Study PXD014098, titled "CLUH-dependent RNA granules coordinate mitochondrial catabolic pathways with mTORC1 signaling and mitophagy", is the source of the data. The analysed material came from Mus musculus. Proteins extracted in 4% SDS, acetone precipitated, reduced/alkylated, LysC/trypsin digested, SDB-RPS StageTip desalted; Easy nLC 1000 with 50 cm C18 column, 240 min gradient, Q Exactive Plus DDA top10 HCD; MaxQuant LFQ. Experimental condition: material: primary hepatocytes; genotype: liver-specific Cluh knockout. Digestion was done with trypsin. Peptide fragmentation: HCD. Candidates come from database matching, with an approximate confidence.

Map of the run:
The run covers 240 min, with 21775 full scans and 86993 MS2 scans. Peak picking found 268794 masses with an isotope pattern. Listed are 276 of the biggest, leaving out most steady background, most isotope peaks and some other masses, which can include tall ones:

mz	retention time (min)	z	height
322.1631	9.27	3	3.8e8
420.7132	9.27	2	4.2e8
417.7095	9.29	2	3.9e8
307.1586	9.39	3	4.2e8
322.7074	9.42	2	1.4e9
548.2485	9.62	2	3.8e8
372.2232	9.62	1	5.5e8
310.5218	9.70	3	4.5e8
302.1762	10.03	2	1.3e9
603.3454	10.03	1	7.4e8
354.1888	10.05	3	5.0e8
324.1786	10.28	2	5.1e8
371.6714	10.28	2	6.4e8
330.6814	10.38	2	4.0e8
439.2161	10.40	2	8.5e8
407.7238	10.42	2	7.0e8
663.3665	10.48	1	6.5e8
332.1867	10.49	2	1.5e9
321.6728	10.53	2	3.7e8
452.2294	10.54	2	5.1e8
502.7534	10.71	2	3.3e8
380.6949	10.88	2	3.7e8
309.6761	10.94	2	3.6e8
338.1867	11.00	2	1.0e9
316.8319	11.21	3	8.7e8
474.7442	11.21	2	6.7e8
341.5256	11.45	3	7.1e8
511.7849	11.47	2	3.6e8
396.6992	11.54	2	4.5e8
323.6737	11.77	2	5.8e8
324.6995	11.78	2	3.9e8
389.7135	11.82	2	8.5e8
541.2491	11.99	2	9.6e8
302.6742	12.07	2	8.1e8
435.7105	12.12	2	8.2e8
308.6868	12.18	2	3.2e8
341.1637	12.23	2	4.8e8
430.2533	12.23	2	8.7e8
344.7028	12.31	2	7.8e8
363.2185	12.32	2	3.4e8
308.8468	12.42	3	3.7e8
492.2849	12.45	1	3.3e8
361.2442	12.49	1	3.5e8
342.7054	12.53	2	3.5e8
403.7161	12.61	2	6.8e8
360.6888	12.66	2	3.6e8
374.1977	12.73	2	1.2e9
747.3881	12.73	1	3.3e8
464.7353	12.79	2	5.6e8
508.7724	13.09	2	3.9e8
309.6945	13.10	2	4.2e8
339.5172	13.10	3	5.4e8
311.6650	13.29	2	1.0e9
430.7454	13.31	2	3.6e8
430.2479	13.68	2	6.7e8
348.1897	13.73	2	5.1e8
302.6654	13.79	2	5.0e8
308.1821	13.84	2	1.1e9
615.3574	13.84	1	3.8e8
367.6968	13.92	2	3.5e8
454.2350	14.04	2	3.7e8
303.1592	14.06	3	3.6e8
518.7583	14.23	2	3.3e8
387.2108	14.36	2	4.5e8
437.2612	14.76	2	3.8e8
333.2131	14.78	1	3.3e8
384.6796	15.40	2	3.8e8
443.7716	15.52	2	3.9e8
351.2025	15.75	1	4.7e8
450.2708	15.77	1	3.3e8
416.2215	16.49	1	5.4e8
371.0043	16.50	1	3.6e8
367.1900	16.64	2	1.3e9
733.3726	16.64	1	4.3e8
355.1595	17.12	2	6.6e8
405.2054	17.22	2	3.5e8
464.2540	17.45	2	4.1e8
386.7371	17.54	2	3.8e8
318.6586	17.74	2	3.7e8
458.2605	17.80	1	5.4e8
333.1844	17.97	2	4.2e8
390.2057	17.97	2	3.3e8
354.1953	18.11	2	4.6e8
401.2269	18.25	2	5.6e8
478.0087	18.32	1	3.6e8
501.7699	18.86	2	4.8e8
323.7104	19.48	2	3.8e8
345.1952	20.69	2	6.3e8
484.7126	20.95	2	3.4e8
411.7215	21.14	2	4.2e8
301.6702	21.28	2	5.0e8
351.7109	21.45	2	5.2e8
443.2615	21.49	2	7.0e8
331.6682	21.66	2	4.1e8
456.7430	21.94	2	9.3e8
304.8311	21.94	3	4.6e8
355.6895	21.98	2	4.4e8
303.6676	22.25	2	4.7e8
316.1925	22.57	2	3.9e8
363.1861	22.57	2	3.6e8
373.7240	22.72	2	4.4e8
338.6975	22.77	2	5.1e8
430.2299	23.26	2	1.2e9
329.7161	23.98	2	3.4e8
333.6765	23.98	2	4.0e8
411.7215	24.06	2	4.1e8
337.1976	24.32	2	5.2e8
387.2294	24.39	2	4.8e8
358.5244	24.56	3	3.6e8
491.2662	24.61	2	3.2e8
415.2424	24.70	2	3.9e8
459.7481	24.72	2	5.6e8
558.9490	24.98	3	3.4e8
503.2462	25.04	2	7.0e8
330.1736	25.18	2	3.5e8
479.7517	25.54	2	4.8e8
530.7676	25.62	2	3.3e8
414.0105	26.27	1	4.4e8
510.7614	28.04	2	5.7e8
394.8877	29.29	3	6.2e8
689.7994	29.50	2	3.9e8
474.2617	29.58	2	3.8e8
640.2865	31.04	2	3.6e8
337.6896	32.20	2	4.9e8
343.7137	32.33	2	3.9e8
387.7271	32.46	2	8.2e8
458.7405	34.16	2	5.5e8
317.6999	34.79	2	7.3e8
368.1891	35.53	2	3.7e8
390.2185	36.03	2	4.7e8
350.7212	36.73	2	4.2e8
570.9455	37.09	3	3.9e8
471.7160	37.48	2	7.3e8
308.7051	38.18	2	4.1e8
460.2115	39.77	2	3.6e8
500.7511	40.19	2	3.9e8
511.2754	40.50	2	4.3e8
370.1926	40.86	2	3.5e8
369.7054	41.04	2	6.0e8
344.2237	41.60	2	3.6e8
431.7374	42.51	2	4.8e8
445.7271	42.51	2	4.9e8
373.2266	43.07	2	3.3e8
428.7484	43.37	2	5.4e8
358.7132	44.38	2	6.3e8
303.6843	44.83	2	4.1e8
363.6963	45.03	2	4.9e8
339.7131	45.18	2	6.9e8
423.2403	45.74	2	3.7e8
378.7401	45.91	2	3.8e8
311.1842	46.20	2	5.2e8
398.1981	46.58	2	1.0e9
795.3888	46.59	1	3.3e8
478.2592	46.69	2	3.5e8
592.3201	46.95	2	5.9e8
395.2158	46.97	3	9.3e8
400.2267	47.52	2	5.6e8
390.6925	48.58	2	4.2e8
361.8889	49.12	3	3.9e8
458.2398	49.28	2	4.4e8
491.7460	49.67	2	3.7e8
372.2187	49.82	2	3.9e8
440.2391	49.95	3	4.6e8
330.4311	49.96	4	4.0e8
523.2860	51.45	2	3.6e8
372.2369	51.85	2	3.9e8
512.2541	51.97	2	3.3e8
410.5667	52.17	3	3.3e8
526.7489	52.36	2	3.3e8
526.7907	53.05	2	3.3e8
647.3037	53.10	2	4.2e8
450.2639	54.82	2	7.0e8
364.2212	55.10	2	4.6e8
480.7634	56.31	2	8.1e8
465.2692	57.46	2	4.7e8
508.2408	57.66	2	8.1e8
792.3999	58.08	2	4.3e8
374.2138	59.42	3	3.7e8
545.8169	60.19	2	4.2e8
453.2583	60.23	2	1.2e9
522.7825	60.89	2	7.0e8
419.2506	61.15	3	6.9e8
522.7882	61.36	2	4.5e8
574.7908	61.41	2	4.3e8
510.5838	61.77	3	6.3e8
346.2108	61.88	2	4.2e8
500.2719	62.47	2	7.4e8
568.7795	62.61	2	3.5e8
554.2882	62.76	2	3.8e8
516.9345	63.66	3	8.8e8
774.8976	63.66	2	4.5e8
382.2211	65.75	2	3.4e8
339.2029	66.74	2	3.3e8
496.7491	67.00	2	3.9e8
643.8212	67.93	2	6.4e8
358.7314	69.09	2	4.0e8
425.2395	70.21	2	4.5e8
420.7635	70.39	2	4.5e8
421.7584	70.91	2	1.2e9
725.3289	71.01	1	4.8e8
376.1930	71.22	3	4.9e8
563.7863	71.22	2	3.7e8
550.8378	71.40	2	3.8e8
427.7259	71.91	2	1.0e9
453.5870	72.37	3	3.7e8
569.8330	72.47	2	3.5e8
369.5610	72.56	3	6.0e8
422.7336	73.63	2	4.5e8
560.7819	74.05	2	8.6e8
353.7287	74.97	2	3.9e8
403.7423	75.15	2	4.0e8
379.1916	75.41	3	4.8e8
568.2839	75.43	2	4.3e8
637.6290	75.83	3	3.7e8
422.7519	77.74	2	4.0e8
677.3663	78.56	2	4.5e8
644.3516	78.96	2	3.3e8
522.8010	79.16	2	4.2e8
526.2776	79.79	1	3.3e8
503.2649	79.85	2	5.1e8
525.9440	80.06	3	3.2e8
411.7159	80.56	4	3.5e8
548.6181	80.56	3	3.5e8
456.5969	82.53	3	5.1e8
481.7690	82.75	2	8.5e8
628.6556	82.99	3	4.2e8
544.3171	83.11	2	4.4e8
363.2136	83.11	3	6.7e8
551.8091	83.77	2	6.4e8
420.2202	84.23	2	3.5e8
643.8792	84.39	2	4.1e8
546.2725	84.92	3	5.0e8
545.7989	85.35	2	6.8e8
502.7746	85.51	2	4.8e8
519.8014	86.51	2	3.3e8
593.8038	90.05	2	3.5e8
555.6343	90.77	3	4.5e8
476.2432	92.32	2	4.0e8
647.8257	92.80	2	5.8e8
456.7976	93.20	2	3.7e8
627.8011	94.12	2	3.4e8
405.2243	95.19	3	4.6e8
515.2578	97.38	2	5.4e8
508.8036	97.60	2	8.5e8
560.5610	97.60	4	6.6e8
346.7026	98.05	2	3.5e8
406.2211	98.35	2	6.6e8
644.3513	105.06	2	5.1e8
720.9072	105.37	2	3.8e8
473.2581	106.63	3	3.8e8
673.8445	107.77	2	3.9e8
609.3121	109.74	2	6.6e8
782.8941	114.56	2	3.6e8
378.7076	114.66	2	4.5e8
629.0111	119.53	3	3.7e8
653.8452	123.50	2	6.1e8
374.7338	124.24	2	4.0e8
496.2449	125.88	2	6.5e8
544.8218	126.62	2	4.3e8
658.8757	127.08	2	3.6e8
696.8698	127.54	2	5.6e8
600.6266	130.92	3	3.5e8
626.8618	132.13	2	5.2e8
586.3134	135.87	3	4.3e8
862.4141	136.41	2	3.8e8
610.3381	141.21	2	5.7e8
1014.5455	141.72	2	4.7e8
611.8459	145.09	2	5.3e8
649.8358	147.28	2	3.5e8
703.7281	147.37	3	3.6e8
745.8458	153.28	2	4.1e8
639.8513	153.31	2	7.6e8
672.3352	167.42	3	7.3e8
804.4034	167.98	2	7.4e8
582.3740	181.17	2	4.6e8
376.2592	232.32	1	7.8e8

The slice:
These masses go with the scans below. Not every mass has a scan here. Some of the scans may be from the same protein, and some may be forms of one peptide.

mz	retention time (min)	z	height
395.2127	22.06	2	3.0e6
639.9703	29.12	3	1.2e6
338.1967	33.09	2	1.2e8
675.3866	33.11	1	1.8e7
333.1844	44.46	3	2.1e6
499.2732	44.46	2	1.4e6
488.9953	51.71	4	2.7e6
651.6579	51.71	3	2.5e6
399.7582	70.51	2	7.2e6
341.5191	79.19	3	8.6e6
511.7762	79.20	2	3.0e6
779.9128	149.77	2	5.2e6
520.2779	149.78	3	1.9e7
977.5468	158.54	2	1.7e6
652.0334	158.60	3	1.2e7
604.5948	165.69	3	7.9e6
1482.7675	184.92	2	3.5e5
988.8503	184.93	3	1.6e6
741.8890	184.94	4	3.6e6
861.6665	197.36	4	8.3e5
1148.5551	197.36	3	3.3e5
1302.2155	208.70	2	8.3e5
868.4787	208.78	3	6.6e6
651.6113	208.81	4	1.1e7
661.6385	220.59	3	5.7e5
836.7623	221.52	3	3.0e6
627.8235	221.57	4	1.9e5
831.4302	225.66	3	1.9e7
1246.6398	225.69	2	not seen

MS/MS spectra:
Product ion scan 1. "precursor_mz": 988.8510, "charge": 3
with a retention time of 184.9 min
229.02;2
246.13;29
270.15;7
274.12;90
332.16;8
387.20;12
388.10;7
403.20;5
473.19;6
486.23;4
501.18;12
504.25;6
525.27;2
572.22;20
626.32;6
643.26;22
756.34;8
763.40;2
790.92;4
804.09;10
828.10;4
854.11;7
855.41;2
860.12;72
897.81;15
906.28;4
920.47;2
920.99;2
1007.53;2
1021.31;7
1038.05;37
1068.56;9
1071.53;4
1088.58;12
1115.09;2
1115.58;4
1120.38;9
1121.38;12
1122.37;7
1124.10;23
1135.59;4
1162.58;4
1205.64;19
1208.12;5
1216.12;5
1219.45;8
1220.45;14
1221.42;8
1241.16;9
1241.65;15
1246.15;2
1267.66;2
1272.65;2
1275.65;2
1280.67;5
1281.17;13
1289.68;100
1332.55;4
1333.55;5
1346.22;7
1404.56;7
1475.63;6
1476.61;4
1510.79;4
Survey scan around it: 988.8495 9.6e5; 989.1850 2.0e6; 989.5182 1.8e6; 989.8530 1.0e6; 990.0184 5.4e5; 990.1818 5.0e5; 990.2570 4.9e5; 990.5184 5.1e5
Plausible peptides: {"SWLPAYATPHFIRIQDSLEITNTYK": "very strong"}
From: Long-chain fatty acid transport protein 5 (Slc27a5, Q4LDG0)
What each peak is: 525.27 (y4), 626.32 (y5 +T), 1068.56 (y9), 790.92 (y13++), 920.99 (y15++ +FI), 1038.05 (y17++ +PH), 1088.58 (y18++ +T), 1124.10 (y19++ +A), 1205.64 (y20++ +Y), 1241.16 (y21++ +A), 1289.68 (y22++ +P), 860.12 (y22+++), 1346.22 (y23++ +L), 897.81 (y23+++), 274.12 (b2 +SW), 387.20 (b3 +L), 1115.09 (y19-H2O++), 1115.58 (y19-NH3++), 1280.67 (y22-H2O++), 1281.17 (y22-NH3++), 246.13 (a2), 270.15 (int. ATP), 332.16 (int. PAY), 403.20 (int. PAYA), 504.25 (int. PAYAT), 1241.65 (y21++ iso1)

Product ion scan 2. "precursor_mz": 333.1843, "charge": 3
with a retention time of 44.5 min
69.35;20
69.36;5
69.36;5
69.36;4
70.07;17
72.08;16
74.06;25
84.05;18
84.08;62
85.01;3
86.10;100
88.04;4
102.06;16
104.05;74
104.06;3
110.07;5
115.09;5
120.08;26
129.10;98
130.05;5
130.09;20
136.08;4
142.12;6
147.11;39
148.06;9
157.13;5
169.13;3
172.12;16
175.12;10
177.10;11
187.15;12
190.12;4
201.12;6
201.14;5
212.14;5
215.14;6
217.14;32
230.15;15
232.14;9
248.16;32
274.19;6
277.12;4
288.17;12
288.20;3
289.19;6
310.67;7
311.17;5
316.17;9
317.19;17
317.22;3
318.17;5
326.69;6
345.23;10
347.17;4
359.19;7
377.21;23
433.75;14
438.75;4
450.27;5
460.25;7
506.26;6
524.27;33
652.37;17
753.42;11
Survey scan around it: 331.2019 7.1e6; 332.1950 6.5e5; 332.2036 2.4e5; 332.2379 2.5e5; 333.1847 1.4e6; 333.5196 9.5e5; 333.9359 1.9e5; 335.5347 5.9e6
Plausible peptides: {"MLTKFETK": "very strong"}
From: Coatomer subunit alpha (Copa, Q8CIE6)
What each peak is: 147.11 (y1 +K), 74.06 (y1++), 248.16 (y2 +T), 524.27 (y4 +FE), 652.37 (y5 +K), 326.69 (y5++), 753.42 (y6 +T), 377.21 (y6++), 433.75 (y7++ +L), 311.17 (b5++), 129.10 (y1-H2O), 130.09 (y1-NH3), 230.15 (y2-H2O), 359.19 (y3-H2O), 506.26 (y4-H2O), 318.17 (y5-NH3++), 217.14 (a2), 187.15 (int. LT-CO), 215.14 (int. LT), 277.12 (int. FE), 84.05 (Imm-E-H2O), 84.08 (Imm-K-NH3), 86.10 (Imm-L/I), 102.06 (Imm-E), 104.05 (Imm-M), 120.08 (Imm-F)

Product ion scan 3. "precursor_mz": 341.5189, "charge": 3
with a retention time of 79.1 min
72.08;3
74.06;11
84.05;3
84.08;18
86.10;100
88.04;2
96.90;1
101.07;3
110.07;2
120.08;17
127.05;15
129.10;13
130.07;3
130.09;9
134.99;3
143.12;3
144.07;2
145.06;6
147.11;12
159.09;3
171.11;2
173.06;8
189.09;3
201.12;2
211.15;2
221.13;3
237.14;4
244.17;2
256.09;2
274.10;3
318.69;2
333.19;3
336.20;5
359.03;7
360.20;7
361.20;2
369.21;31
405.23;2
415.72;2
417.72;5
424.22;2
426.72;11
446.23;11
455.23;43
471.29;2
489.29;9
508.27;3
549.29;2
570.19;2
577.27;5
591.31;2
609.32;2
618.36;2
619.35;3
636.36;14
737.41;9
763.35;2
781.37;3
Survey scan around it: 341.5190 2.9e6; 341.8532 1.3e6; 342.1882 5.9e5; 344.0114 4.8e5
Plausible peptides: {"LGDTFRWK": "very strong"}
From: Long-chain fatty acid transport protein 5 (Slc27a5, Q4LDG0) (or a close relative)
What each peak is: 147.11 (y1 +K), 74.06 (y1++), 333.19 (y2 +W), 489.29 (y3 +R), 636.36 (y4 +F), 318.69 (y4++), 737.41 (y5 +T), 369.21 (y5++), 426.72 (y6++ +D), 455.23 (y7++ +G), 171.11 (b2 +LG), 129.10 (y1-H2O), 130.09 (y1-NH3), 471.29 (y3-H2O), 618.36 (y4-H2O), 360.20 (y5-H2O++), 417.72 (y6-H2O++), 446.23 (y7-H2O++), 143.12 (a2), 145.06 (int. GD-CO), 173.06 (int. GD), 256.09 (int. GDT-H2O), 274.10 (int. GDT), 405.23 (int. TFR), 591.31 (int. TFRW), 84.08 (Imm-K-NH3), 86.10 (Imm-L/I), 88.04 (Imm-D), 120.08 (Imm-F), 159.09 (Imm-W)

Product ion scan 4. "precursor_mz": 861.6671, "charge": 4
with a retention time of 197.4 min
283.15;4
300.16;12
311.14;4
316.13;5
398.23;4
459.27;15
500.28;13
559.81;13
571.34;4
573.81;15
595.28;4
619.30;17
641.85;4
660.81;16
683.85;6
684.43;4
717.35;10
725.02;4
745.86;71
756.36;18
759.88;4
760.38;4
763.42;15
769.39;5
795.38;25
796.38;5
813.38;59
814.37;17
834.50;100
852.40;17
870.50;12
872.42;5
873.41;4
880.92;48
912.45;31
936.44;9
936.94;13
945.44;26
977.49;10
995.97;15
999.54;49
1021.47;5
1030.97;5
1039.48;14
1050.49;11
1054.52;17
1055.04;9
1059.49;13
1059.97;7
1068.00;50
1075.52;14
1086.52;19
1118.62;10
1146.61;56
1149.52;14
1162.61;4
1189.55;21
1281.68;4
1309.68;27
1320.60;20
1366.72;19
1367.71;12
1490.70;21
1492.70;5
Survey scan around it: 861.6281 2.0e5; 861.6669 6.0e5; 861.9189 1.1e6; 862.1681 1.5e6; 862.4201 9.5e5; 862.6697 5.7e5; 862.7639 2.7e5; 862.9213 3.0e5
Plausible peptides: {"FGPIRIWEFYGSTEGNVGLMNYVGHC(cam)GAVGR": "very strong"}
From: Long-chain fatty acid transport protein 5 (Slc27a5, Q4LDG0)
What each peak is: 459.27 (y5), 619.30 (y6 +C(cam)), 756.36 (y7 +H), 813.38 (y8 +G), 912.45 (y9 +V), 1075.52 (y10 +Y), 1189.55 (y11 +N), 595.28 (y11++), 1320.60 (y12 +M), 660.81 (y12++), 717.35 (y13++ +L), 1490.70 (y14 +G), 745.86 (y14++), 795.38 (y15++ +V), 852.40 (y16++ +N), 880.92 (y17++ +G), 945.44 (y18++ +E), 995.97 (y19++ +T), 1039.48 (y20++ +S), 1068.00 (y21++ +G), 1149.52 (y22++ +Y), 571.34 (b5), 870.50 (b7 +IW), 999.54 (b8 +E), 500.28 (b8++), 1146.61 (b9 +F), 573.81 (b9++), 1309.68 (b10 +Y), 683.85 (b11++ +G), 977.49 (b17++), 872.42 (y17-NH3++), 936.44 (y18-H2O++), 936.94 (y18-NH3++), 1030.97 (y20-NH3++), 1059.49 (y21-NH3++), 769.39 (b13-NH3++), 1118.62 (a9), 1281.68 (a10), 316.13 (int. WE)

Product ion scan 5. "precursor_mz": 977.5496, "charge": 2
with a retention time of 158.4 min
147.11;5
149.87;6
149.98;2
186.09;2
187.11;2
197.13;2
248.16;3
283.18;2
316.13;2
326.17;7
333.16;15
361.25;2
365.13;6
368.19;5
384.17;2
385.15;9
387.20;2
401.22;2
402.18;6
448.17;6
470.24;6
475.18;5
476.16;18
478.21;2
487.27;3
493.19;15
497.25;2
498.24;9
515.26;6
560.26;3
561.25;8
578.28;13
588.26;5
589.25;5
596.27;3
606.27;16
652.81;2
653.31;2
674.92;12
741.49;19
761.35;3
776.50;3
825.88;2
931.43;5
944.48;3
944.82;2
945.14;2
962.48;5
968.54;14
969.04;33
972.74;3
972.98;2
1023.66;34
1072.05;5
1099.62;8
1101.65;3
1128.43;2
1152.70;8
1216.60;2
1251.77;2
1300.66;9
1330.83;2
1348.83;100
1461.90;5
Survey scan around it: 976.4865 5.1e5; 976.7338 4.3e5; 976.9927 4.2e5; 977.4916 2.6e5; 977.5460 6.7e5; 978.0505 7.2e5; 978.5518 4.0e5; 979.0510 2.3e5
Plausible peptides: {"QGFC(cam)IPVEPGKPGLLLTK": "very strong"}
From: Long-chain fatty acid transport protein 5 (Slc27a5, Q4LDG0)
What each peak is: 147.11 (y1 +K), 248.16 (y2 +T), 361.25 (y3 +L), 741.49 (y7), 1023.66 (y10 +PGK), 1152.70 (y11 +E), 1251.77 (y12 +V), 1348.83 (y13 +P), 674.92 (y13++), 1461.90 (y14 +I), 186.09 (b2 +QG), 333.16 (b3 +F), 493.19 (b4 +C(cam)), 606.27 (b5 +I), 931.43 (b8 +PVE), 316.13 (b3-NH3), 475.18 (b4-H2O), 476.16 (b4-NH3), 588.26 (b5-H2O), 589.25 (b5-NH3), 578.28 (a5), 968.54 (p-H2O++), 969.04 (p-NH3++), 197.13 (int. PV), 283.18 (int. PGK), 326.17 (int. PVE), 365.13 (int. GFC(cam)), 470.24 (int. C(cam)IPV)

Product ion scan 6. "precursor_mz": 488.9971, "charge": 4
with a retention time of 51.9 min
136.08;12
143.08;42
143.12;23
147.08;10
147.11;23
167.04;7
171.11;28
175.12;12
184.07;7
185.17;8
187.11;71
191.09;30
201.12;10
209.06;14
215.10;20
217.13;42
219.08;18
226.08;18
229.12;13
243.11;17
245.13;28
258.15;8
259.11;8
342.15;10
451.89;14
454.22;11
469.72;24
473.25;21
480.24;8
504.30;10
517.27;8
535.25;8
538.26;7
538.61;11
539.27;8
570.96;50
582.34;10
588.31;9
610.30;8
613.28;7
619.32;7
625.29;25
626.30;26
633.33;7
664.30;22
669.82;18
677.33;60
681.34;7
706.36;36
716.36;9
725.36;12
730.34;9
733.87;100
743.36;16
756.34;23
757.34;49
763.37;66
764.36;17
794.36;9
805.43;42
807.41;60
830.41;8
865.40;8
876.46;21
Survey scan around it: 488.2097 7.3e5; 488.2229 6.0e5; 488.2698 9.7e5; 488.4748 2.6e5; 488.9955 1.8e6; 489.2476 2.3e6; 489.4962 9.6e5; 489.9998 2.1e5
Plausible peptides: {"NQPFLGYRGSQ(deam)AESNRK": "strong"}
From: Long-chain fatty acid transport protein 5 (Slc27a5, Q4LDG0)
What each peak is: 147.11 (y1 +K), 504.30 (y4 +SNR), 633.33 (y5 +E), 677.33 (y12++), 451.89 (y12+++), 733.87 (y13++ +L), 807.41 (y14++ +F), 538.61 (y14+++), 570.96 (y15+++ +P), 243.11 (b2 +NQ), 517.27 (b9++), 725.36 (y13-NH3++), 226.08 (b2-NH3), 480.24 (b8-NH3++), 136.08 (Imm-Y)

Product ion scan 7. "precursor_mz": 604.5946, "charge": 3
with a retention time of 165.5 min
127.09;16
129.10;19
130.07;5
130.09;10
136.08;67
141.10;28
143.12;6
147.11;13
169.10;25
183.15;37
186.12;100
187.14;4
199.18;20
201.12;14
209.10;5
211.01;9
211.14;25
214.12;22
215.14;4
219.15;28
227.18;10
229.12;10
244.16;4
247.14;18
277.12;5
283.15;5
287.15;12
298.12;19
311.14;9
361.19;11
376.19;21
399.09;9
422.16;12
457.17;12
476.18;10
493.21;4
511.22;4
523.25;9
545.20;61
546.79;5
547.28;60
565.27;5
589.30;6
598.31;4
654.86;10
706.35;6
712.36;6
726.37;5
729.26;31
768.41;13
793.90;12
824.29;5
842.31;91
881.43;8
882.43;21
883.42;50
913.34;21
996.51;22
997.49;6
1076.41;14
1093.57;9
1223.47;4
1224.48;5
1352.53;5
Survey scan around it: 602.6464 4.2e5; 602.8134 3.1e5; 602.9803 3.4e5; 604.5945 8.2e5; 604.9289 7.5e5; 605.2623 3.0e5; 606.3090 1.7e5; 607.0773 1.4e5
Plausible peptides: no reliable match

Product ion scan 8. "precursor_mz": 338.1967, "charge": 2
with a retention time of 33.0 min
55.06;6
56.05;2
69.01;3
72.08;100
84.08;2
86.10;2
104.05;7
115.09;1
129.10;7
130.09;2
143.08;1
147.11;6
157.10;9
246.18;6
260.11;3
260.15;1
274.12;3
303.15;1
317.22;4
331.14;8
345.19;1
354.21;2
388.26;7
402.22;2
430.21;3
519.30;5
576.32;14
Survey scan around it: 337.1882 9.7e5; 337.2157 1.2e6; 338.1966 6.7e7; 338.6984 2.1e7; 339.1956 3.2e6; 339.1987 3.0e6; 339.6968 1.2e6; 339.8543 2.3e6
Plausible peptides: {"VGMAAVK": "very strong"}
From: Long-chain fatty acid transport protein 5 (Slc27a5, Q4LDG0)
What each peak is: 147.11 (y1 +K), 246.18 (y2 +V), 317.22 (y3 +A), 388.26 (y4 +A), 519.30 (y5 +M), 260.15 (y5++), 576.32 (y6 +G), 157.10 (b2 +VG), 430.21 (b5 +MAA), 130.09 (y1-NH3), 129.10 (a2), 402.22 (a5), 115.09 (int. AA-CO), 143.08 (int. AA), 260.11 (int. GMA), 274.12 (int. MAA), 331.14 (int. GMAA), 72.08 (Imm-V), 84.08 (Imm-K-NH3), 104.05 (Imm-M)

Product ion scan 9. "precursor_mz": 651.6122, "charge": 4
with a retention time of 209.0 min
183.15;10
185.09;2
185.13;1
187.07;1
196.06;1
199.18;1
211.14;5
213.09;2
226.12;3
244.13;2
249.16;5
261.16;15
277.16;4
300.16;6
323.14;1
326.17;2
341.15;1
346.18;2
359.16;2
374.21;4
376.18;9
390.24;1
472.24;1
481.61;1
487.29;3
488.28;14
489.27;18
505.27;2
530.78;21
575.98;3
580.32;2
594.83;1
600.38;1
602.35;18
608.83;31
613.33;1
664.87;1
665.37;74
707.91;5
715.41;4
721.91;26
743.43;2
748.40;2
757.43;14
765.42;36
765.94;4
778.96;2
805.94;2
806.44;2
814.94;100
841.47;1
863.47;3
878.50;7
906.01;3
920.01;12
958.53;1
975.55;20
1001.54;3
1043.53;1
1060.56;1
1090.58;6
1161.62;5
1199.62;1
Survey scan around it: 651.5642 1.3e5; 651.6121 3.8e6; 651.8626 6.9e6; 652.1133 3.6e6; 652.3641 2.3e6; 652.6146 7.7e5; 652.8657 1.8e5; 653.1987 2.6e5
Plausible peptides: {"SRLVREGFDVGIIADPLYILDNK": "very strong"}
From: Long-chain fatty acid transport protein 5 (Slc27a5, Q4LDG0)
What each peak is: 261.16 (y2 +NK), 376.18 (y3 +D), 489.27 (y4 +L), 602.35 (y5 +I), 765.42 (y6 +Y), 878.50 (y7 +L), 975.55 (y8 +P), 488.28 (y8++), 1090.58 (y9 +D), 1161.62 (y10 +A), 1060.56 (b9), 530.78 (b9++), 580.32 (b10++ +V), 608.83 (b11++ +G), 665.37 (b12++ +I), 721.91 (b13++ +I), 481.61 (b13+++), 757.43 (b14++ +A), 814.94 (b15++ +D), 863.47 (b16++ +P), 575.98 (b16+++), 920.01 (b17++ +L), 1001.54 (b18++ +Y), 244.13 (y2-NH3), 359.16 (y3-NH3), 472.24 (y4-NH3), 748.40 (y6-NH3), 374.21 (y6-H2O++), 958.53 (y8-NH3), 1043.53 (b9-NH3), 1199.62 (b11-NH3), 805.94 (b15-H2O++), 183.15 (int. PL-CO), 185.09 (int. DP-CO), 185.13 (int. IA), 187.07 (int. EG), 211.14 (int. PL), 213.09 (int. DP), 249.16 (int. LY-CO), 277.16 (int. LY), 300.16 (int. IAD), 326.17 (int. DPL), 390.24 (int. LYI), 487.29 (int. PLYI), 505.27 (int. YILD), 600.38 (int. PLYIL), 715.41 (int. PLYILD), 806.44 (b15-H2O++ iso1)

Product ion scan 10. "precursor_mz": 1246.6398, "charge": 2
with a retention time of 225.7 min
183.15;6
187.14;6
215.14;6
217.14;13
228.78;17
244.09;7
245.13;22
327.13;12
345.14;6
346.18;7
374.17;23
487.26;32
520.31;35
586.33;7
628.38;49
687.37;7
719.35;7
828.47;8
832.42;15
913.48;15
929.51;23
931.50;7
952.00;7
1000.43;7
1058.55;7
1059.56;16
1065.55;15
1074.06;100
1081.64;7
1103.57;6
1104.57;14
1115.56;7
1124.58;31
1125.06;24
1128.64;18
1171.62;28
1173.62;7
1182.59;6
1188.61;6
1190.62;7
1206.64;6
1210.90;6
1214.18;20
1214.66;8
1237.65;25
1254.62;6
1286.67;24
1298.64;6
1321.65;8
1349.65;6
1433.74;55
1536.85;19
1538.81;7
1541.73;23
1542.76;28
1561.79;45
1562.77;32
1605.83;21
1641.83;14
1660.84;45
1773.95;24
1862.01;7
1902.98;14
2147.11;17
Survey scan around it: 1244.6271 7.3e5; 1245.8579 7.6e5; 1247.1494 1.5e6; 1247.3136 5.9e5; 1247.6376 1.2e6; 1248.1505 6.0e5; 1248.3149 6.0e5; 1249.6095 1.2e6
Plausible peptides: {"MLTPFELVQFDIETAEPLRDK": "very strong"}
From: Long-chain fatty acid transport protein 5 (Slc27a5, Q4LDG0)
What each peak is: 628.38 (y5), 828.47 (y7 +AE), 929.51 (y8 +T), 1058.55 (y9 +E), 1171.62 (y10 +I), 586.33 (y10++), 1286.67 (y11 +D), 1433.74 (y12 +F), 1561.79 (y13 +Q), 1660.84 (y14 +V), 1773.95 (y15 +L), 1902.98 (y16 +E), 952.00 (y16++), 2147.11 (y18 +PF), 1074.06 (y18++), 1124.58 (y19++ +T), 245.13 (b2 +ML), 346.18 (b3 +T), 719.35 (b6 +PFE), 832.42 (b7 +L), 931.50 (b8 +V), 1059.56 (b9 +Q), 1206.64 (b10 +F), 1321.65 (b11 +D), 1065.55 (y18-NH3++), 1115.56 (y19-H2O++), 913.48 (b8-H2O), 1188.61 (b10-H2O), 217.14 (a2), 1237.65 (p-H2O++), 187.14 (int. LT-CO), 215.14 (int. LT), 374.17 (int. PFE), 487.26 (int. PFEL)

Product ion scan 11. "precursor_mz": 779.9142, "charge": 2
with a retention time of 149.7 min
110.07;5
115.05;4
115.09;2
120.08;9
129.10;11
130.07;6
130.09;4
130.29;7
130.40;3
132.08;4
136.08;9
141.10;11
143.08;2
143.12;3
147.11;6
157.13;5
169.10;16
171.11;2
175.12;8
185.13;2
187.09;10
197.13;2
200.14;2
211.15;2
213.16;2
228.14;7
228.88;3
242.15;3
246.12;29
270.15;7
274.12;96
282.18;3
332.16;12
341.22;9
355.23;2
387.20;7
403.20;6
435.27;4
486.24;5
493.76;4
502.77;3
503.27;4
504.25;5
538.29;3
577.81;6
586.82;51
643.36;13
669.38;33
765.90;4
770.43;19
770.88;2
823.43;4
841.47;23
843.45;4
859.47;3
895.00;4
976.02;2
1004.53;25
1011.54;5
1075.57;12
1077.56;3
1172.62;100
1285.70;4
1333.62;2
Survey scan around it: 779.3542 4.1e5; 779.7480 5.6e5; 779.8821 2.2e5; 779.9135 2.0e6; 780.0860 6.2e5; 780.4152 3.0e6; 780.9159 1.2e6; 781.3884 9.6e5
Compared with scan 1, the neutral mass is about 1405.72 Da lighter. The peaks in common include that scan's b2 and b3. Shifted by that mass, divided by the ion's charge: scan 1's y20++ to 502.77 (y8++ here), y21++ to 538.29 (y9++ here), y22++ to 586.82 (y10++ here), y23++ to 643.36 (y11++ here).
Plausible peptides: {"SWLPAYATPHFIR": "very strong"}
From: Long-chain fatty acid transport protein 5 (Slc27a5, Q4LDG0)
What each peak is: 175.12 (y1 +R), 435.27 (y3 +FI), 669.38 (y5 +PH), 770.43 (y6 +T), 841.47 (y7 +A), 1004.53 (y8 +Y), 502.77 (y8++), 1075.57 (y9 +A), 538.29 (y9++), 1172.62 (y10 +P), 586.82 (y10++), 1285.70 (y11 +L), 643.36 (y11++), 274.12 (b2 +SW), 387.20 (b3 +L), 493.76 (y8-H2O++), 577.81 (y10-H2O++), 246.12 (a2), 141.10 (int. PA-CO), 169.10 (int. PA), 211.15 (int. LP), 270.15 (int. ATP), 282.18 (int. LPA), 332.16 (int. PAY), 403.20 (int. PAYA), 504.25 (int. PAYAT), 110.07 (Imm-H), 120.08 (Imm-F), 136.08 (Imm-Y), 503.27 (y8++ iso1)

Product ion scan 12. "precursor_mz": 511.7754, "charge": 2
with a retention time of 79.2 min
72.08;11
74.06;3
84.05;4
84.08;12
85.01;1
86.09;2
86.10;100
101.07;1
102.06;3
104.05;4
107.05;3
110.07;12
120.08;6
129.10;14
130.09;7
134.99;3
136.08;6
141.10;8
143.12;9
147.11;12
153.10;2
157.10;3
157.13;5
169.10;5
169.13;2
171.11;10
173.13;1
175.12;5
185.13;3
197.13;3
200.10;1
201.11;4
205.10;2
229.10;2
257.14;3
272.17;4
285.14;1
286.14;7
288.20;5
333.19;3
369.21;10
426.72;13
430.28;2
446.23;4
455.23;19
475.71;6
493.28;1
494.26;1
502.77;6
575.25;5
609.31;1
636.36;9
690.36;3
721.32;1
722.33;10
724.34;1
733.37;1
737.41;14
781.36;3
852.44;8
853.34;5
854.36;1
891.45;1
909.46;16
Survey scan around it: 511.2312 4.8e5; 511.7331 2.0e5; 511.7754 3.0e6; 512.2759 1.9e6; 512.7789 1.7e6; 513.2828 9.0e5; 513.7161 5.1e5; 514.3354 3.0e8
The same neutral mass as scan 3, at another charge and at about the same time. Recurring here: scan 3's b2, y1, y2, y4, y5, y5++, y6++ and y7++.
Plausible peptides: {"LGDTFRWK": "very strong"}
From: Long-chain fatty acid transport protein 5 (Slc27a5, Q4LDG0) (or a close relative)
What each peak is: 147.11 (y1 +K), 333.19 (y2 +W), 636.36 (y4 +FR), 737.41 (y5 +T), 369.21 (y5++), 852.44 (y6 +D), 426.72 (y6++), 909.46 (y7 +G), 455.23 (y7++), 171.11 (b2 +LG), 286.14 (b3 +D), 690.36 (b6 +TFR), 129.10 (y1-H2O), 130.09 (y1-NH3), 891.45 (y7-H2O), 446.23 (y7-H2O++), 153.10 (b2-H2O), 143.12 (a2), 502.77 (p-H2O++), 74.06 (Imm-T), 84.08 (Imm-K-NH3), 86.10 (Imm-L/I), 120.08 (Imm-F)

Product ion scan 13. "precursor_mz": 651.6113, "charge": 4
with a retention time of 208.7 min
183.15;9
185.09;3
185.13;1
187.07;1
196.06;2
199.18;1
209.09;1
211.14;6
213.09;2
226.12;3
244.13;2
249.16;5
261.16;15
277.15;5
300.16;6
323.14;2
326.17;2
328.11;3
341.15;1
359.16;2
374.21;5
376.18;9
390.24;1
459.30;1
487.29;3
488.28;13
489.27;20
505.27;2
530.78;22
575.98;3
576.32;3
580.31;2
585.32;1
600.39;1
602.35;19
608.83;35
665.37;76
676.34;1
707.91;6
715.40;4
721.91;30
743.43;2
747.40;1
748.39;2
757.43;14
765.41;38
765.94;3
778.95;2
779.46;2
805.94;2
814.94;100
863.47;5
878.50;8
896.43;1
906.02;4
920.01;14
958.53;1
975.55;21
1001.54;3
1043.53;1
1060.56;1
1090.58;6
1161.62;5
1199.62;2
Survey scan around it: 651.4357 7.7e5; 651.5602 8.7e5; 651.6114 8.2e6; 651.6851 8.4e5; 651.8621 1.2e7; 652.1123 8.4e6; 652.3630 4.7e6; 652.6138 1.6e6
Same precursor as scan 9 and at about the same time. The peaks in common include that scan's y4, y5, y6, y7, y8, y8++, y9 and y10.
Plausible peptides: {"SRLVREGFDVGIIADPLYILDNK": "very strong"}
From: Long-chain fatty acid transport protein 5 (Slc27a5, Q4LDG0)
What each peak is: 261.16 (y2 +NK), 376.18 (y3 +D), 489.27 (y4 +L), 602.35 (y5 +I), 765.41 (y6 +Y), 878.50 (y7 +L), 975.55 (y8 +P), 488.28 (y8++), 1090.58 (y9 +D), 1161.62 (y10 +A), 1060.56 (b9), 530.78 (b9++), 580.31 (b10++ +V), 608.83 (b11++ +G), 665.37 (b12++ +I), 721.91 (b13++ +I), 757.43 (b14++ +A), 814.94 (b15++ +D), 863.47 (b16++ +P), 575.98 (b16+++), 920.01 (b17++ +L), 1001.54 (b18++ +Y), 244.13 (y2-NH3), 359.16 (y3-NH3), 585.32 (y5-NH3), 747.40 (y6-H2O), 748.39 (y6-NH3), 374.21 (y6-H2O++), 958.53 (y8-NH3), 1043.53 (b9-NH3), 1199.62 (b11-NH3), 805.94 (b15-H2O++), 183.15 (int. PL-CO), 185.09 (int. DP-CO), 185.13 (int. IA), 187.07 (int. EG), 211.14 (int. PL), 213.09 (int. DP), 249.16 (int. LY-CO), 277.15 (int. LY), 300.16 (int. IAD), 326.17 (int. DPL), 390.24 (int. LYI), 487.29 (int. PLYI), 715.40 (int. PLYILD), 576.32 (b16+++ iso1)

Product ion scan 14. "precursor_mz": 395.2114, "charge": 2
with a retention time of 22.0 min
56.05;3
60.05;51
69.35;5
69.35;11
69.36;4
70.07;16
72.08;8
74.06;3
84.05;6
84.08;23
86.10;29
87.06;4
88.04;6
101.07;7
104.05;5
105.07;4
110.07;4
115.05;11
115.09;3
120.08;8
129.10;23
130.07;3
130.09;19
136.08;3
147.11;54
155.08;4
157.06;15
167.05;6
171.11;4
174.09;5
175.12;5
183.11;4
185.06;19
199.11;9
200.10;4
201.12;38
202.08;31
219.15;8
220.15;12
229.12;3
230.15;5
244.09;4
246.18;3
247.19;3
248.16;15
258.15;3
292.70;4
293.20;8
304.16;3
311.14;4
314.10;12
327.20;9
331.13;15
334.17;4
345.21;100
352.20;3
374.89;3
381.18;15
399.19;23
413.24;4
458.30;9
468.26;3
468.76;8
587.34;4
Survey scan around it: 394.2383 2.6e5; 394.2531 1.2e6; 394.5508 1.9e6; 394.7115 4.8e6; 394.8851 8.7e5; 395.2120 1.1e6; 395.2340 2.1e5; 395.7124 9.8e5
Plausible peptides: no confident match

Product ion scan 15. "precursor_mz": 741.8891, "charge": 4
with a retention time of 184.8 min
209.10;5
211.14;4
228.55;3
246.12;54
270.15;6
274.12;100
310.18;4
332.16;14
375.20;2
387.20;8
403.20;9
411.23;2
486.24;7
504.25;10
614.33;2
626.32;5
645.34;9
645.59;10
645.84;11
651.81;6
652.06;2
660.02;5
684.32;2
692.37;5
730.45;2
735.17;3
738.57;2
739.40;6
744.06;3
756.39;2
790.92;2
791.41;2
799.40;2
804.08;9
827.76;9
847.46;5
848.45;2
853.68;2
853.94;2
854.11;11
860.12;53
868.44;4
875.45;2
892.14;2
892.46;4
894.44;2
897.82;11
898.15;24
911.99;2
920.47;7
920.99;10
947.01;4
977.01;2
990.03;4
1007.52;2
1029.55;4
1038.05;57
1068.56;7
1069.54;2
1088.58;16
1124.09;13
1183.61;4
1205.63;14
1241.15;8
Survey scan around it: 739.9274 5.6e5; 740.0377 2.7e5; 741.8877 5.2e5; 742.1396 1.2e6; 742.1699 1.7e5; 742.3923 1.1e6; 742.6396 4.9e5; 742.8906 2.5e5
Same neutral mass as scan 1, in a different charge state and at about the same time. The peaks in common include scan 1's y15++, y17++, y18++, y19++, y20++, y21++, y22+++ and y23+++.
Plausible peptides: {"SWLPAYATPHFIRIQDSLEITNTYK": "very strong"}
From: Long-chain fatty acid transport protein 5 (Slc27a5, Q4LDG0)
What each peak is: 310.18 (y2 +YK), 411.23 (y3 +T), 626.32 (y5 +TN), 739.40 (y6 +I), 868.44 (y7 +E), 1068.56 (y9 +SL), 1183.61 (y10 +D), 790.92 (y13++ +RIQ), 847.46 (y14++ +I), 920.99 (y15++ +F), 614.33 (y15+++), 660.02 (y16+++ +H), 1038.05 (y17++ +P), 692.37 (y17+++), 1088.58 (y18++ +T), 1124.09 (y19++ +A), 1205.63 (y20++ +Y), 804.08 (y20+++), 1241.15 (y21++ +A), 827.76 (y21+++), 860.12 (y22+++ +P), 645.34 (y22++++), 897.82 (y23+++ +L), 274.12 (b2 +SW), 387.20 (b3 +L), 911.99 (y15-H2O++), 1029.55 (y17-NH3++), 246.12 (a2), 211.14 (int. LP), 270.15 (int. ATP), 332.16 (int. PAY), 403.20 (int. PAYA), 504.25 (int. PAYAT), 645.59 (y22++++ iso1), 645.84 (y22++++ iso2), 898.15 (y23+++ iso1)

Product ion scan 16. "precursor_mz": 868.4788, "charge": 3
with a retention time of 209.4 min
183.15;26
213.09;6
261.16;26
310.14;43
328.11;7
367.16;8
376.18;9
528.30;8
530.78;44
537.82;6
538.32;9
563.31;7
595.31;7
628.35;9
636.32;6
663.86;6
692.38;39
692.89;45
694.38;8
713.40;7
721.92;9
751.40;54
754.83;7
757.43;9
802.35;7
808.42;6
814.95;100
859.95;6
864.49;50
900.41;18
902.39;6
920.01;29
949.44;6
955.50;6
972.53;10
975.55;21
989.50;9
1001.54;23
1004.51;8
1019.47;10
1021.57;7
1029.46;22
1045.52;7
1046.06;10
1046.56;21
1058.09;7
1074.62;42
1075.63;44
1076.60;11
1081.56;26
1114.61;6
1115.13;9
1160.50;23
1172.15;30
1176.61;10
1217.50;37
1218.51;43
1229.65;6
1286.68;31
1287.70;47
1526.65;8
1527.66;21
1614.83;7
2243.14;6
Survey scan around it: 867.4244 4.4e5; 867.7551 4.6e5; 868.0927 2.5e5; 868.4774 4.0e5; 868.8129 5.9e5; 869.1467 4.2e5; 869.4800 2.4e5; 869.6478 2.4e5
The same neutral mass as scan 13, at another charge. Recurring here: scan 13's b13++, b14++, b15++, b17++, b18++, y2, y3 and y8.
Plausible peptides: {"SRLVREGFDVGIIADPLYILDNK": "strong"}
From: Long-chain fatty acid transport protein 5 (Slc27a5, Q4LDG0)
What each peak is: 261.16 (y2 +NK), 376.18 (y3 +D), 975.55 (y8), 530.78 (b9++), 721.92 (b13++), 757.43 (b14++ +A), 814.95 (b15++ +D), 920.01 (b17++ +PL), 1001.54 (b18++ +Y), 1058.09 (b19++ +I), 1172.15 (b21++ +LD), 713.40 (b13-NH3++)

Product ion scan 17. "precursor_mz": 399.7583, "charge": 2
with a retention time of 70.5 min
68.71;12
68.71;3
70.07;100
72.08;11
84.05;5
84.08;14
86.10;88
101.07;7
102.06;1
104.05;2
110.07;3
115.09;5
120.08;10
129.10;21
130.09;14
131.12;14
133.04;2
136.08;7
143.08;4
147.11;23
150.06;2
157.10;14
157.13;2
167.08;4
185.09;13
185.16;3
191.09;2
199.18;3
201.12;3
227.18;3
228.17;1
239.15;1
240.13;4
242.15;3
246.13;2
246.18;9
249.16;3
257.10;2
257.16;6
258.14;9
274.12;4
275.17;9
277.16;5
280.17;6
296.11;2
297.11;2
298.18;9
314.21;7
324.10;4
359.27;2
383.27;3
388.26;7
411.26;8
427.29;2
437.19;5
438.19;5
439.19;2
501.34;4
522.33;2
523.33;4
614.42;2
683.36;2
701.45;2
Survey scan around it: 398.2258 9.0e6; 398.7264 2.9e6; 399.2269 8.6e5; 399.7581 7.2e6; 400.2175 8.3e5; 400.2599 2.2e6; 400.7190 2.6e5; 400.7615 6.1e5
Plausible peptides: {"PSLLIQK": "strong"}
What each peak is: 147.11 (y1 +K), 275.17 (y2 +Q), 388.26 (y3 +I), 501.34 (y4 +L), 614.42 (y5 +L), 701.45 (y6 +S), 185.09 (b2 +PS), 298.18 (b3 +L), 411.26 (b4 +L), 129.10 (y1-H2O), 130.09 (y1-NH3), 257.16 (y2-H2O), 258.14 (y2-NH3), 167.08 (b2-H2O), 280.17 (b3-H2O), 157.10 (a2), 383.27 (a4), 199.18 (int. LL-CO), 201.12 (int. SL), 227.18 (int. LL), 242.15 (int. IQ), 314.21 (int. SLL), 427.29 (int. SLLI), 70.07 (Imm-P), 84.05 (Imm-Q-NH3), 84.08 (Imm-K-NH3), 86.10 (Imm-L/I), 101.07 (Imm-Q)

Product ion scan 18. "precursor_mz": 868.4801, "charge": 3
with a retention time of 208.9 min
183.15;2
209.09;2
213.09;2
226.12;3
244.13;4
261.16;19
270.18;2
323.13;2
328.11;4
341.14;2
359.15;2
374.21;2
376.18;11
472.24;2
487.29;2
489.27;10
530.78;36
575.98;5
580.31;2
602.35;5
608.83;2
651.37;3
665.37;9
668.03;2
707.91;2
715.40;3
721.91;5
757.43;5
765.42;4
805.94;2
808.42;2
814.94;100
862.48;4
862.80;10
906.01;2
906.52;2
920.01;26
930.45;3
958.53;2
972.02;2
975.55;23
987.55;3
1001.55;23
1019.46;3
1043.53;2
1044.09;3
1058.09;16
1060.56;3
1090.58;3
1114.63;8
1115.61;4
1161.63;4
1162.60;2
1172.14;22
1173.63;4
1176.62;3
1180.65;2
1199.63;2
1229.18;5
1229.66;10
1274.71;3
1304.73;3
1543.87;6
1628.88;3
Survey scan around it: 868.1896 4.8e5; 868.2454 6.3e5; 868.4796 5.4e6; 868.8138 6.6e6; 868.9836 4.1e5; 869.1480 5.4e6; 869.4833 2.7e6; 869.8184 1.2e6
The same neutral mass as scan 9, at another charge and at about the same time. Shared peaks include scan 9's y2, y3, y4, y5, y6, y8, y9 and y10.
Plausible peptides: {"SRLVREGFDVGIIADPLYILDNK": "very strong"}
From: Long-chain fatty acid transport protein 5 (Slc27a5, Q4LDG0)
What each peak is: 261.16 (y2 +NK), 376.18 (y3 +D), 489.27 (y4 +L), 602.35 (y5 +I), 765.42 (y6 +Y), 975.55 (y8 +PL), 1090.58 (y9 +D), 1161.63 (y10 +A), 1274.71 (y11 +I), 1543.87 (y14 +VGI), 1180.65 (y21++), 1060.56 (b9), 530.78 (b9++), 580.31 (b10++ +V), 608.83 (b11++ +G), 665.37 (b12++ +I), 721.91 (b13++ +I), 757.43 (b14++ +A), 1628.88 (b15 +D), 814.94 (b15++), 920.01 (b17++ +PL), 1001.55 (b18++ +Y), 1058.09 (b19++ +I), 1114.63 (b20++ +L), 1172.14 (b21++ +D), 244.13 (y2-NH3), 359.15 (y3-NH3), 472.24 (y4-NH3), 374.21 (y6-H2O++), 958.53 (y8-NH3), 1043.53 (b9-NH3), 805.94 (b15-H2O++), 862.48 (p-H2O+++), 862.80 (p-NH3+++), 213.09 (int. DP), 487.29 (int. PLYI), 715.40 (int. PLYILD)

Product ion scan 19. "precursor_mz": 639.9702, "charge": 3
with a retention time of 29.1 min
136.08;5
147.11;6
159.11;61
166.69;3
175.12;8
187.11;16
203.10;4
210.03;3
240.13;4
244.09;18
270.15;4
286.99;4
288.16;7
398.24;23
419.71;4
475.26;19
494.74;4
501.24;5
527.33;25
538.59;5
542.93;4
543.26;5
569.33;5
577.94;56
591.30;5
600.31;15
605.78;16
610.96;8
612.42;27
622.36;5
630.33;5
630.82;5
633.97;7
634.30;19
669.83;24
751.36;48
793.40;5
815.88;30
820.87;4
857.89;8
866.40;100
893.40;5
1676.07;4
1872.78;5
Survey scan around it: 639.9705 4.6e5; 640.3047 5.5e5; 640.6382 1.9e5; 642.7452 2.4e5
Plausible peptides: {"SVTEYKNEEYQRSER": "very strong"}
From: YTH domain-containing protein 1 (Ythdc1, E9Q5K9)
What each peak is: 175.12 (y1 +R), 419.71 (y6++), 605.78 (y9++ +NEE), 669.83 (y10++ +K), 751.36 (y11++ +Y), 815.88 (y12++ +E), 866.40 (y13++ +T), 577.94 (y13+++), 610.96 (y14+++ +V), 187.11 (b2 +SV), 288.16 (b3 +T), 857.89 (y13-NH3++), 270.15 (b3-H2O), 159.11 (a2), 633.97 (p-H2O+++), 244.09 (int. NE), 501.24 (int. QRSE), 136.08 (Imm-Y)

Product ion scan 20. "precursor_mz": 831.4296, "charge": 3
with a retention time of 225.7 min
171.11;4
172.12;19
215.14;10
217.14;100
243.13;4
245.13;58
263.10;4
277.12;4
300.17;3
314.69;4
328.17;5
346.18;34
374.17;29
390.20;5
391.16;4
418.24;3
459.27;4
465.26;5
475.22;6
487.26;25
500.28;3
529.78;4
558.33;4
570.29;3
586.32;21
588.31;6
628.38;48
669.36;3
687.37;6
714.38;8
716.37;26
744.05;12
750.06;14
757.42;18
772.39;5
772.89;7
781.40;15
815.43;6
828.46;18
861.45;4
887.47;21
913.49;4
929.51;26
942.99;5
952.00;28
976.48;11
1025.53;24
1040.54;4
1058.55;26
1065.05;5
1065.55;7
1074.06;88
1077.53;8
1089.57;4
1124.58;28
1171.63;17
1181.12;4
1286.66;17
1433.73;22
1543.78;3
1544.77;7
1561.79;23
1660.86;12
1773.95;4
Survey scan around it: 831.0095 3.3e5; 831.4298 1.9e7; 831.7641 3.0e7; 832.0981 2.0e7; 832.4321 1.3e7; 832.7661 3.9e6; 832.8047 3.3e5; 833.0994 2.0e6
Same neutral mass as scan 10, at another charge and at about the same time. The peaks in common include scan 10's y11, y12, y13, y14, y15, y16++, y18++ and y19++.
Plausible peptides: {"MLTPFELVQFDIETAEPLRDK": "very strong"}
From: Long-chain fatty acid transport protein 5 (Slc27a5, Q4LDG0)
What each peak is: 418.24 (y3 +RDK), 628.38 (y5 +PL), 314.69 (y5++), 757.42 (y6 +E), 828.46 (y7 +A), 929.51 (y8 +T), 465.26 (y8++), 1058.55 (y9 +E), 529.78 (y9++), 1171.63 (y10 +I), 586.32 (y10++), 1286.66 (y11 +D), 1433.73 (y12 +F), 1561.79 (y13 +Q), 781.40 (y13++), 1660.86 (y14 +V), 1773.95 (y15 +L), 887.47 (y15++), 952.00 (y16++ +E), 1025.53 (y17++ +F), 1074.06 (y18++ +P), 716.37 (y18+++), 1124.58 (y19++ +T), 750.06 (y19+++), 1181.12 (y20++ +L), 245.13 (b2 +ML), 346.18 (b3 +T), 1040.54 (y9-H2O), 1543.78 (y13-H2O), 1544.77 (y13-NH3), 772.39 (y13-H2O++), 772.89 (y13-NH3++), 942.99 (y16-H2O++), 1065.05 (y18-H2O++), 1065.55 (y18-NH3++), 328.17 (b3-H2O), 913.49 (b8-H2O), 217.14 (a2), 215.14 (int. LT), 243.13 (int. EL), 263.10 (int. FD), 277.12 (int. FE), 374.17 (int. PFE), 390.20 (int. FEL), 391.16 (int. QFD), 475.22 (int. TPFE), 487.26 (int. PFEL), 714.38 (int. PFELVQ)

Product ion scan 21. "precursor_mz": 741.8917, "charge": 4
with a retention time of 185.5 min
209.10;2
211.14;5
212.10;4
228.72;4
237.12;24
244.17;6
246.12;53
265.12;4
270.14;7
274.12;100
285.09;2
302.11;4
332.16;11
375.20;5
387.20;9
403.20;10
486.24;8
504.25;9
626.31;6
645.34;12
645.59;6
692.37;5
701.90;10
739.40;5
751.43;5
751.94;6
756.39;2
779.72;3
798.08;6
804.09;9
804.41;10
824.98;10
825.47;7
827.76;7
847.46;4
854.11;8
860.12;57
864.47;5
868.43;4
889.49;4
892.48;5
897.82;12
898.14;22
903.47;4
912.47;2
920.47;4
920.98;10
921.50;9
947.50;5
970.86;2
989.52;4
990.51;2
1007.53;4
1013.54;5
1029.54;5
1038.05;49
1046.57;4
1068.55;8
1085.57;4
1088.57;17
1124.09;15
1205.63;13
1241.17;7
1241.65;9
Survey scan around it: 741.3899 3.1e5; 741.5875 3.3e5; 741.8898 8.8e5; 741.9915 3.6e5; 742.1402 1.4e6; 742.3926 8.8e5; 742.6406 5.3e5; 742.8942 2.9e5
Same neutral mass as scan 1, in a different charge state. The peaks in common include that scan's y5, y9, y17++, y18++, y19++, y20++, y22+++ and y23+++.
Plausible peptides: {"SWLPAYATPHFIRIQDSLEITNTYK": "strong"}
From: Long-chain fatty acid transport protein 5 (Slc27a5, Q4LDG0)
What each peak is: 626.31 (y5), 739.40 (y6 +I), 1068.55 (y9 +SLE), 847.46 (y14++), 989.52 (y16++ +HF), 1038.05 (y17++ +P), 692.37 (y17+++), 1088.57 (y18++ +T), 1124.09 (y19++ +A), 1205.63 (y20++ +Y), 804.09 (y20+++), 827.76 (y21+++ +A), 860.12 (y22+++ +P), 645.34 (y22++++), 897.82 (y23+++ +L), 274.12 (b2 +SW), 387.20 (b3 +L), 912.47 (y15-NH3++), 1029.54 (y17-NH3++), 246.12 (a2), 211.14 (int. LP), 237.12 (int. TY-CO), 265.12 (int. TY), 270.14 (int. ATP), 332.16 (int. PAY), 403.20 (int. PAYA), 504.25 (int. PAYAT), 645.59 (y22++++ iso1)

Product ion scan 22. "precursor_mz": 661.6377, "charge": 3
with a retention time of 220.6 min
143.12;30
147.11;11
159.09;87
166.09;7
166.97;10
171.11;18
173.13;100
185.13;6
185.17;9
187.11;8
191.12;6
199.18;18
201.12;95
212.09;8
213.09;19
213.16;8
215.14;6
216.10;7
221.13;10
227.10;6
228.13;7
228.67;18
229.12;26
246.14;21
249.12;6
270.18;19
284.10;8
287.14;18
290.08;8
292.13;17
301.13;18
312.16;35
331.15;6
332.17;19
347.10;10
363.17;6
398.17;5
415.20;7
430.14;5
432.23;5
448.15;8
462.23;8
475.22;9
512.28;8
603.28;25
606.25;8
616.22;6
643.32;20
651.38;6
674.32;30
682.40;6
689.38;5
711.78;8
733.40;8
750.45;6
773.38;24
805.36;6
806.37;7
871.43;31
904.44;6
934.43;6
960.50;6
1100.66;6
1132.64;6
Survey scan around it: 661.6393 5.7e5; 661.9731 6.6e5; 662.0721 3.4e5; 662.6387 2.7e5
Plausible peptides: {"SLMPDVYQAVC(cam)EGTWNL": "strong"}
From: Long-chain fatty acid transport protein 5 (Slc27a5, Q4LDG0)
What each peak is: 246.14 (y2 +NL), 432.23 (y3 +W), 201.12 (b2 +SL), 332.17 (b3 +M), 643.32 (b6 +PDV), 806.37 (b7 +Y), 934.43 (b8 +Q), 228.13 (y2-H2O), 229.12 (y2-NH3), 415.20 (y3-NH3), 173.13 (a2), 312.16 (int. PDV), 347.10 (int. C(cam)EG), 363.17 (int. YQA), 448.15 (int. C(cam)EGT), 462.23 (int. VYQA), 475.22 (int. PDVY), 603.28 (int. PDVYQ), 674.32 (int. PDVYQA), 159.09 (Imm-W)

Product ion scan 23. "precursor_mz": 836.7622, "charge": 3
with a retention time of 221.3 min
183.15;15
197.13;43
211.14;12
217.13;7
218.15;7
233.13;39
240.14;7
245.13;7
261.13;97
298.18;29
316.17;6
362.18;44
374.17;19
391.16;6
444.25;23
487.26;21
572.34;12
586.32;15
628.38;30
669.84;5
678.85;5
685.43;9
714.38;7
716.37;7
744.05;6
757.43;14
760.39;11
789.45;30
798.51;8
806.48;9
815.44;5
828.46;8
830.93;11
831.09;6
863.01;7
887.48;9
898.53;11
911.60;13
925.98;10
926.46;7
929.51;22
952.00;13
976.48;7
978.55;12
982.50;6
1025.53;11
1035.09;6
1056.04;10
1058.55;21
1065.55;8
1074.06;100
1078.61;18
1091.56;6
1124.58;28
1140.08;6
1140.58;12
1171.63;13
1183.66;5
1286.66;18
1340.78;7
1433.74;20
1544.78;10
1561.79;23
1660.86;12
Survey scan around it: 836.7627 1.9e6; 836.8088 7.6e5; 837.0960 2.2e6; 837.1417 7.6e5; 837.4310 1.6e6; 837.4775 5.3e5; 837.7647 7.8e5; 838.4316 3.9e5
Against scan 20, this peptide measures about 16.00 Da heavier. The peaks in common include that scan's y13, y14, y15++, y16++, y17++, y18++, y18+++ and y19++. Shifted by that mass: scan 20's b2 to 261.13, b3 to 362.18.
Plausible peptides: {"M(ox)LTPFELVQFDIETAEPLRDK": "very strong"}
From: Long-chain fatty acid transport protein 5 (Slc27a5, Q4LDG0)
What each peak is: 628.38 (y5), 757.43 (y6 +E), 828.46 (y7 +A), 929.51 (y8 +T), 1058.55 (y9 +E), 1171.63 (y10 +I), 586.32 (y10++), 1286.66 (y11 +D), 1433.74 (y12 +F), 1561.79 (y13 +Q), 1660.86 (y14 +V), 830.93 (y14++), 887.48 (y15++ +L), 952.00 (y16++ +E), 1025.53 (y17++ +F), 1074.06 (y18++ +P), 716.37 (y18+++), 1124.58 (y19++ +T), 261.13 (b2 +M(ox)L), 362.18 (b3 +T), 1065.55 (y18-NH3++), 197.13 (b2-CH4SO), 298.18 (b3-CH4SO), 233.13 (a2), 815.44 (p-CH4SO+++), 831.09 (p-NH3+++), 183.15 (int. PL-CO), 211.14 (int. PL), 217.13 (int. PF-CO), 245.13 (int. PF), 374.17 (int. PFE), 391.16 (int. QFD), 487.26 (int. PFEL)
Looks chimeric with: AAPLSLC(cam)ALTAVDQSVLLLKPEAK (3+), giving 218.15 (y2), 240.14 (b3), 444.25 (y4), 572.34 (y5), 685.43 (y6), 798.51 (y7), 1340.78 (y12)

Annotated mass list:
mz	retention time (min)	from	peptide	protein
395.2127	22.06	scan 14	unknown	-
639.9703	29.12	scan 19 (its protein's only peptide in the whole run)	SVTEYKNEEYQRSER	Ythdc1 (rests on one peptide)
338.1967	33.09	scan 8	VGMAAVK	Slc27a5
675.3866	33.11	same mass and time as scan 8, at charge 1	VGMAAVK	Slc27a5
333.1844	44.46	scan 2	MLTKFETK	Copa
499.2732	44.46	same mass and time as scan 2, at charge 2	MLTKFETK	Copa
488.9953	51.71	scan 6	NQPFLGYRGSQ(deam)AESNRK	Slc27a5
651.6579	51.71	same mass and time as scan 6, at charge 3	NQPFLGYRGSQ(deam)AESNRK	Slc27a5
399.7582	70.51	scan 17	PSLLIQK	-
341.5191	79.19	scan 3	LGDTFRWK	Slc27a5 (or a close relative)
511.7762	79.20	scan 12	LGDTFRWK	Slc27a5 (or a close relative)
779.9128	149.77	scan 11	SWLPAYATPHFIR	Slc27a5
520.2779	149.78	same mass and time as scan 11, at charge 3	SWLPAYATPHFIR	Slc27a5
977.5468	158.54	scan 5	QGFC(cam)IPVEPGKPGLLLTK	Slc27a5
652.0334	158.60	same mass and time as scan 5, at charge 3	QGFC(cam)IPVEPGKPGLLLTK	Slc27a5
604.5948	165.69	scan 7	unknown	-
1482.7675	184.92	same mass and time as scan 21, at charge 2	SWLPAYATPHFIRIQDSLEITNTYK	Slc27a5
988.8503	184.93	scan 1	SWLPAYATPHFIRIQDSLEITNTYK	Slc27a5
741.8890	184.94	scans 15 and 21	SWLPAYATPHFIRIQDSLEITNTYK	Slc27a5
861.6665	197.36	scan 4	FGPIRIWEFYGSTEGNVGLMNYVGHC(cam)GAVGR	Slc27a5
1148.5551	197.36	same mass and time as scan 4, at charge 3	FGPIRIWEFYGSTEGNVGLMNYVGHC(cam)GAVGR	Slc27a5
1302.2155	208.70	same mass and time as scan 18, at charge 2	SRLVREGFDVGIIADPLYILDNK	Slc27a5
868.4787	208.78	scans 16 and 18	SRLVREGFDVGIIADPLYILDNK	Slc27a5
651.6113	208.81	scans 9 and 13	SRLVREGFDVGIIADPLYILDNK	Slc27a5
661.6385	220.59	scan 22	SLMPDVYQAVC(cam)EGTWNL	Slc27a5
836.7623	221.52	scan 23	M(ox)LTPFELVQFDIETAEPLRDK	Slc27a5
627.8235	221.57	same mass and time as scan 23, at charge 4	M(ox)LTPFELVQFDIETAEPLRDK	Slc27a5
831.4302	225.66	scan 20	MLTPFELVQFDIETAEPLRDK	Slc27a5
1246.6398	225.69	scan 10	MLTPFELVQFDIETAEPLRDK	Slc27a5

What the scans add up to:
- Scans 1, 3, 4, 5, 6, 8, 9, 10, 11, 12, 13, 15, 16, 18, 20, 21, 22 and 23: 10 peptides of Long-chain fatty acid transport protein 5 (Slc27a5, Q4LDG0). These scans cover residues 422-452, 459-497, 501-517, 550-557, 593-599, 617-641, 645-667 and 673-689 of its 689 residues. 1 of the peptides could also come from a close relative.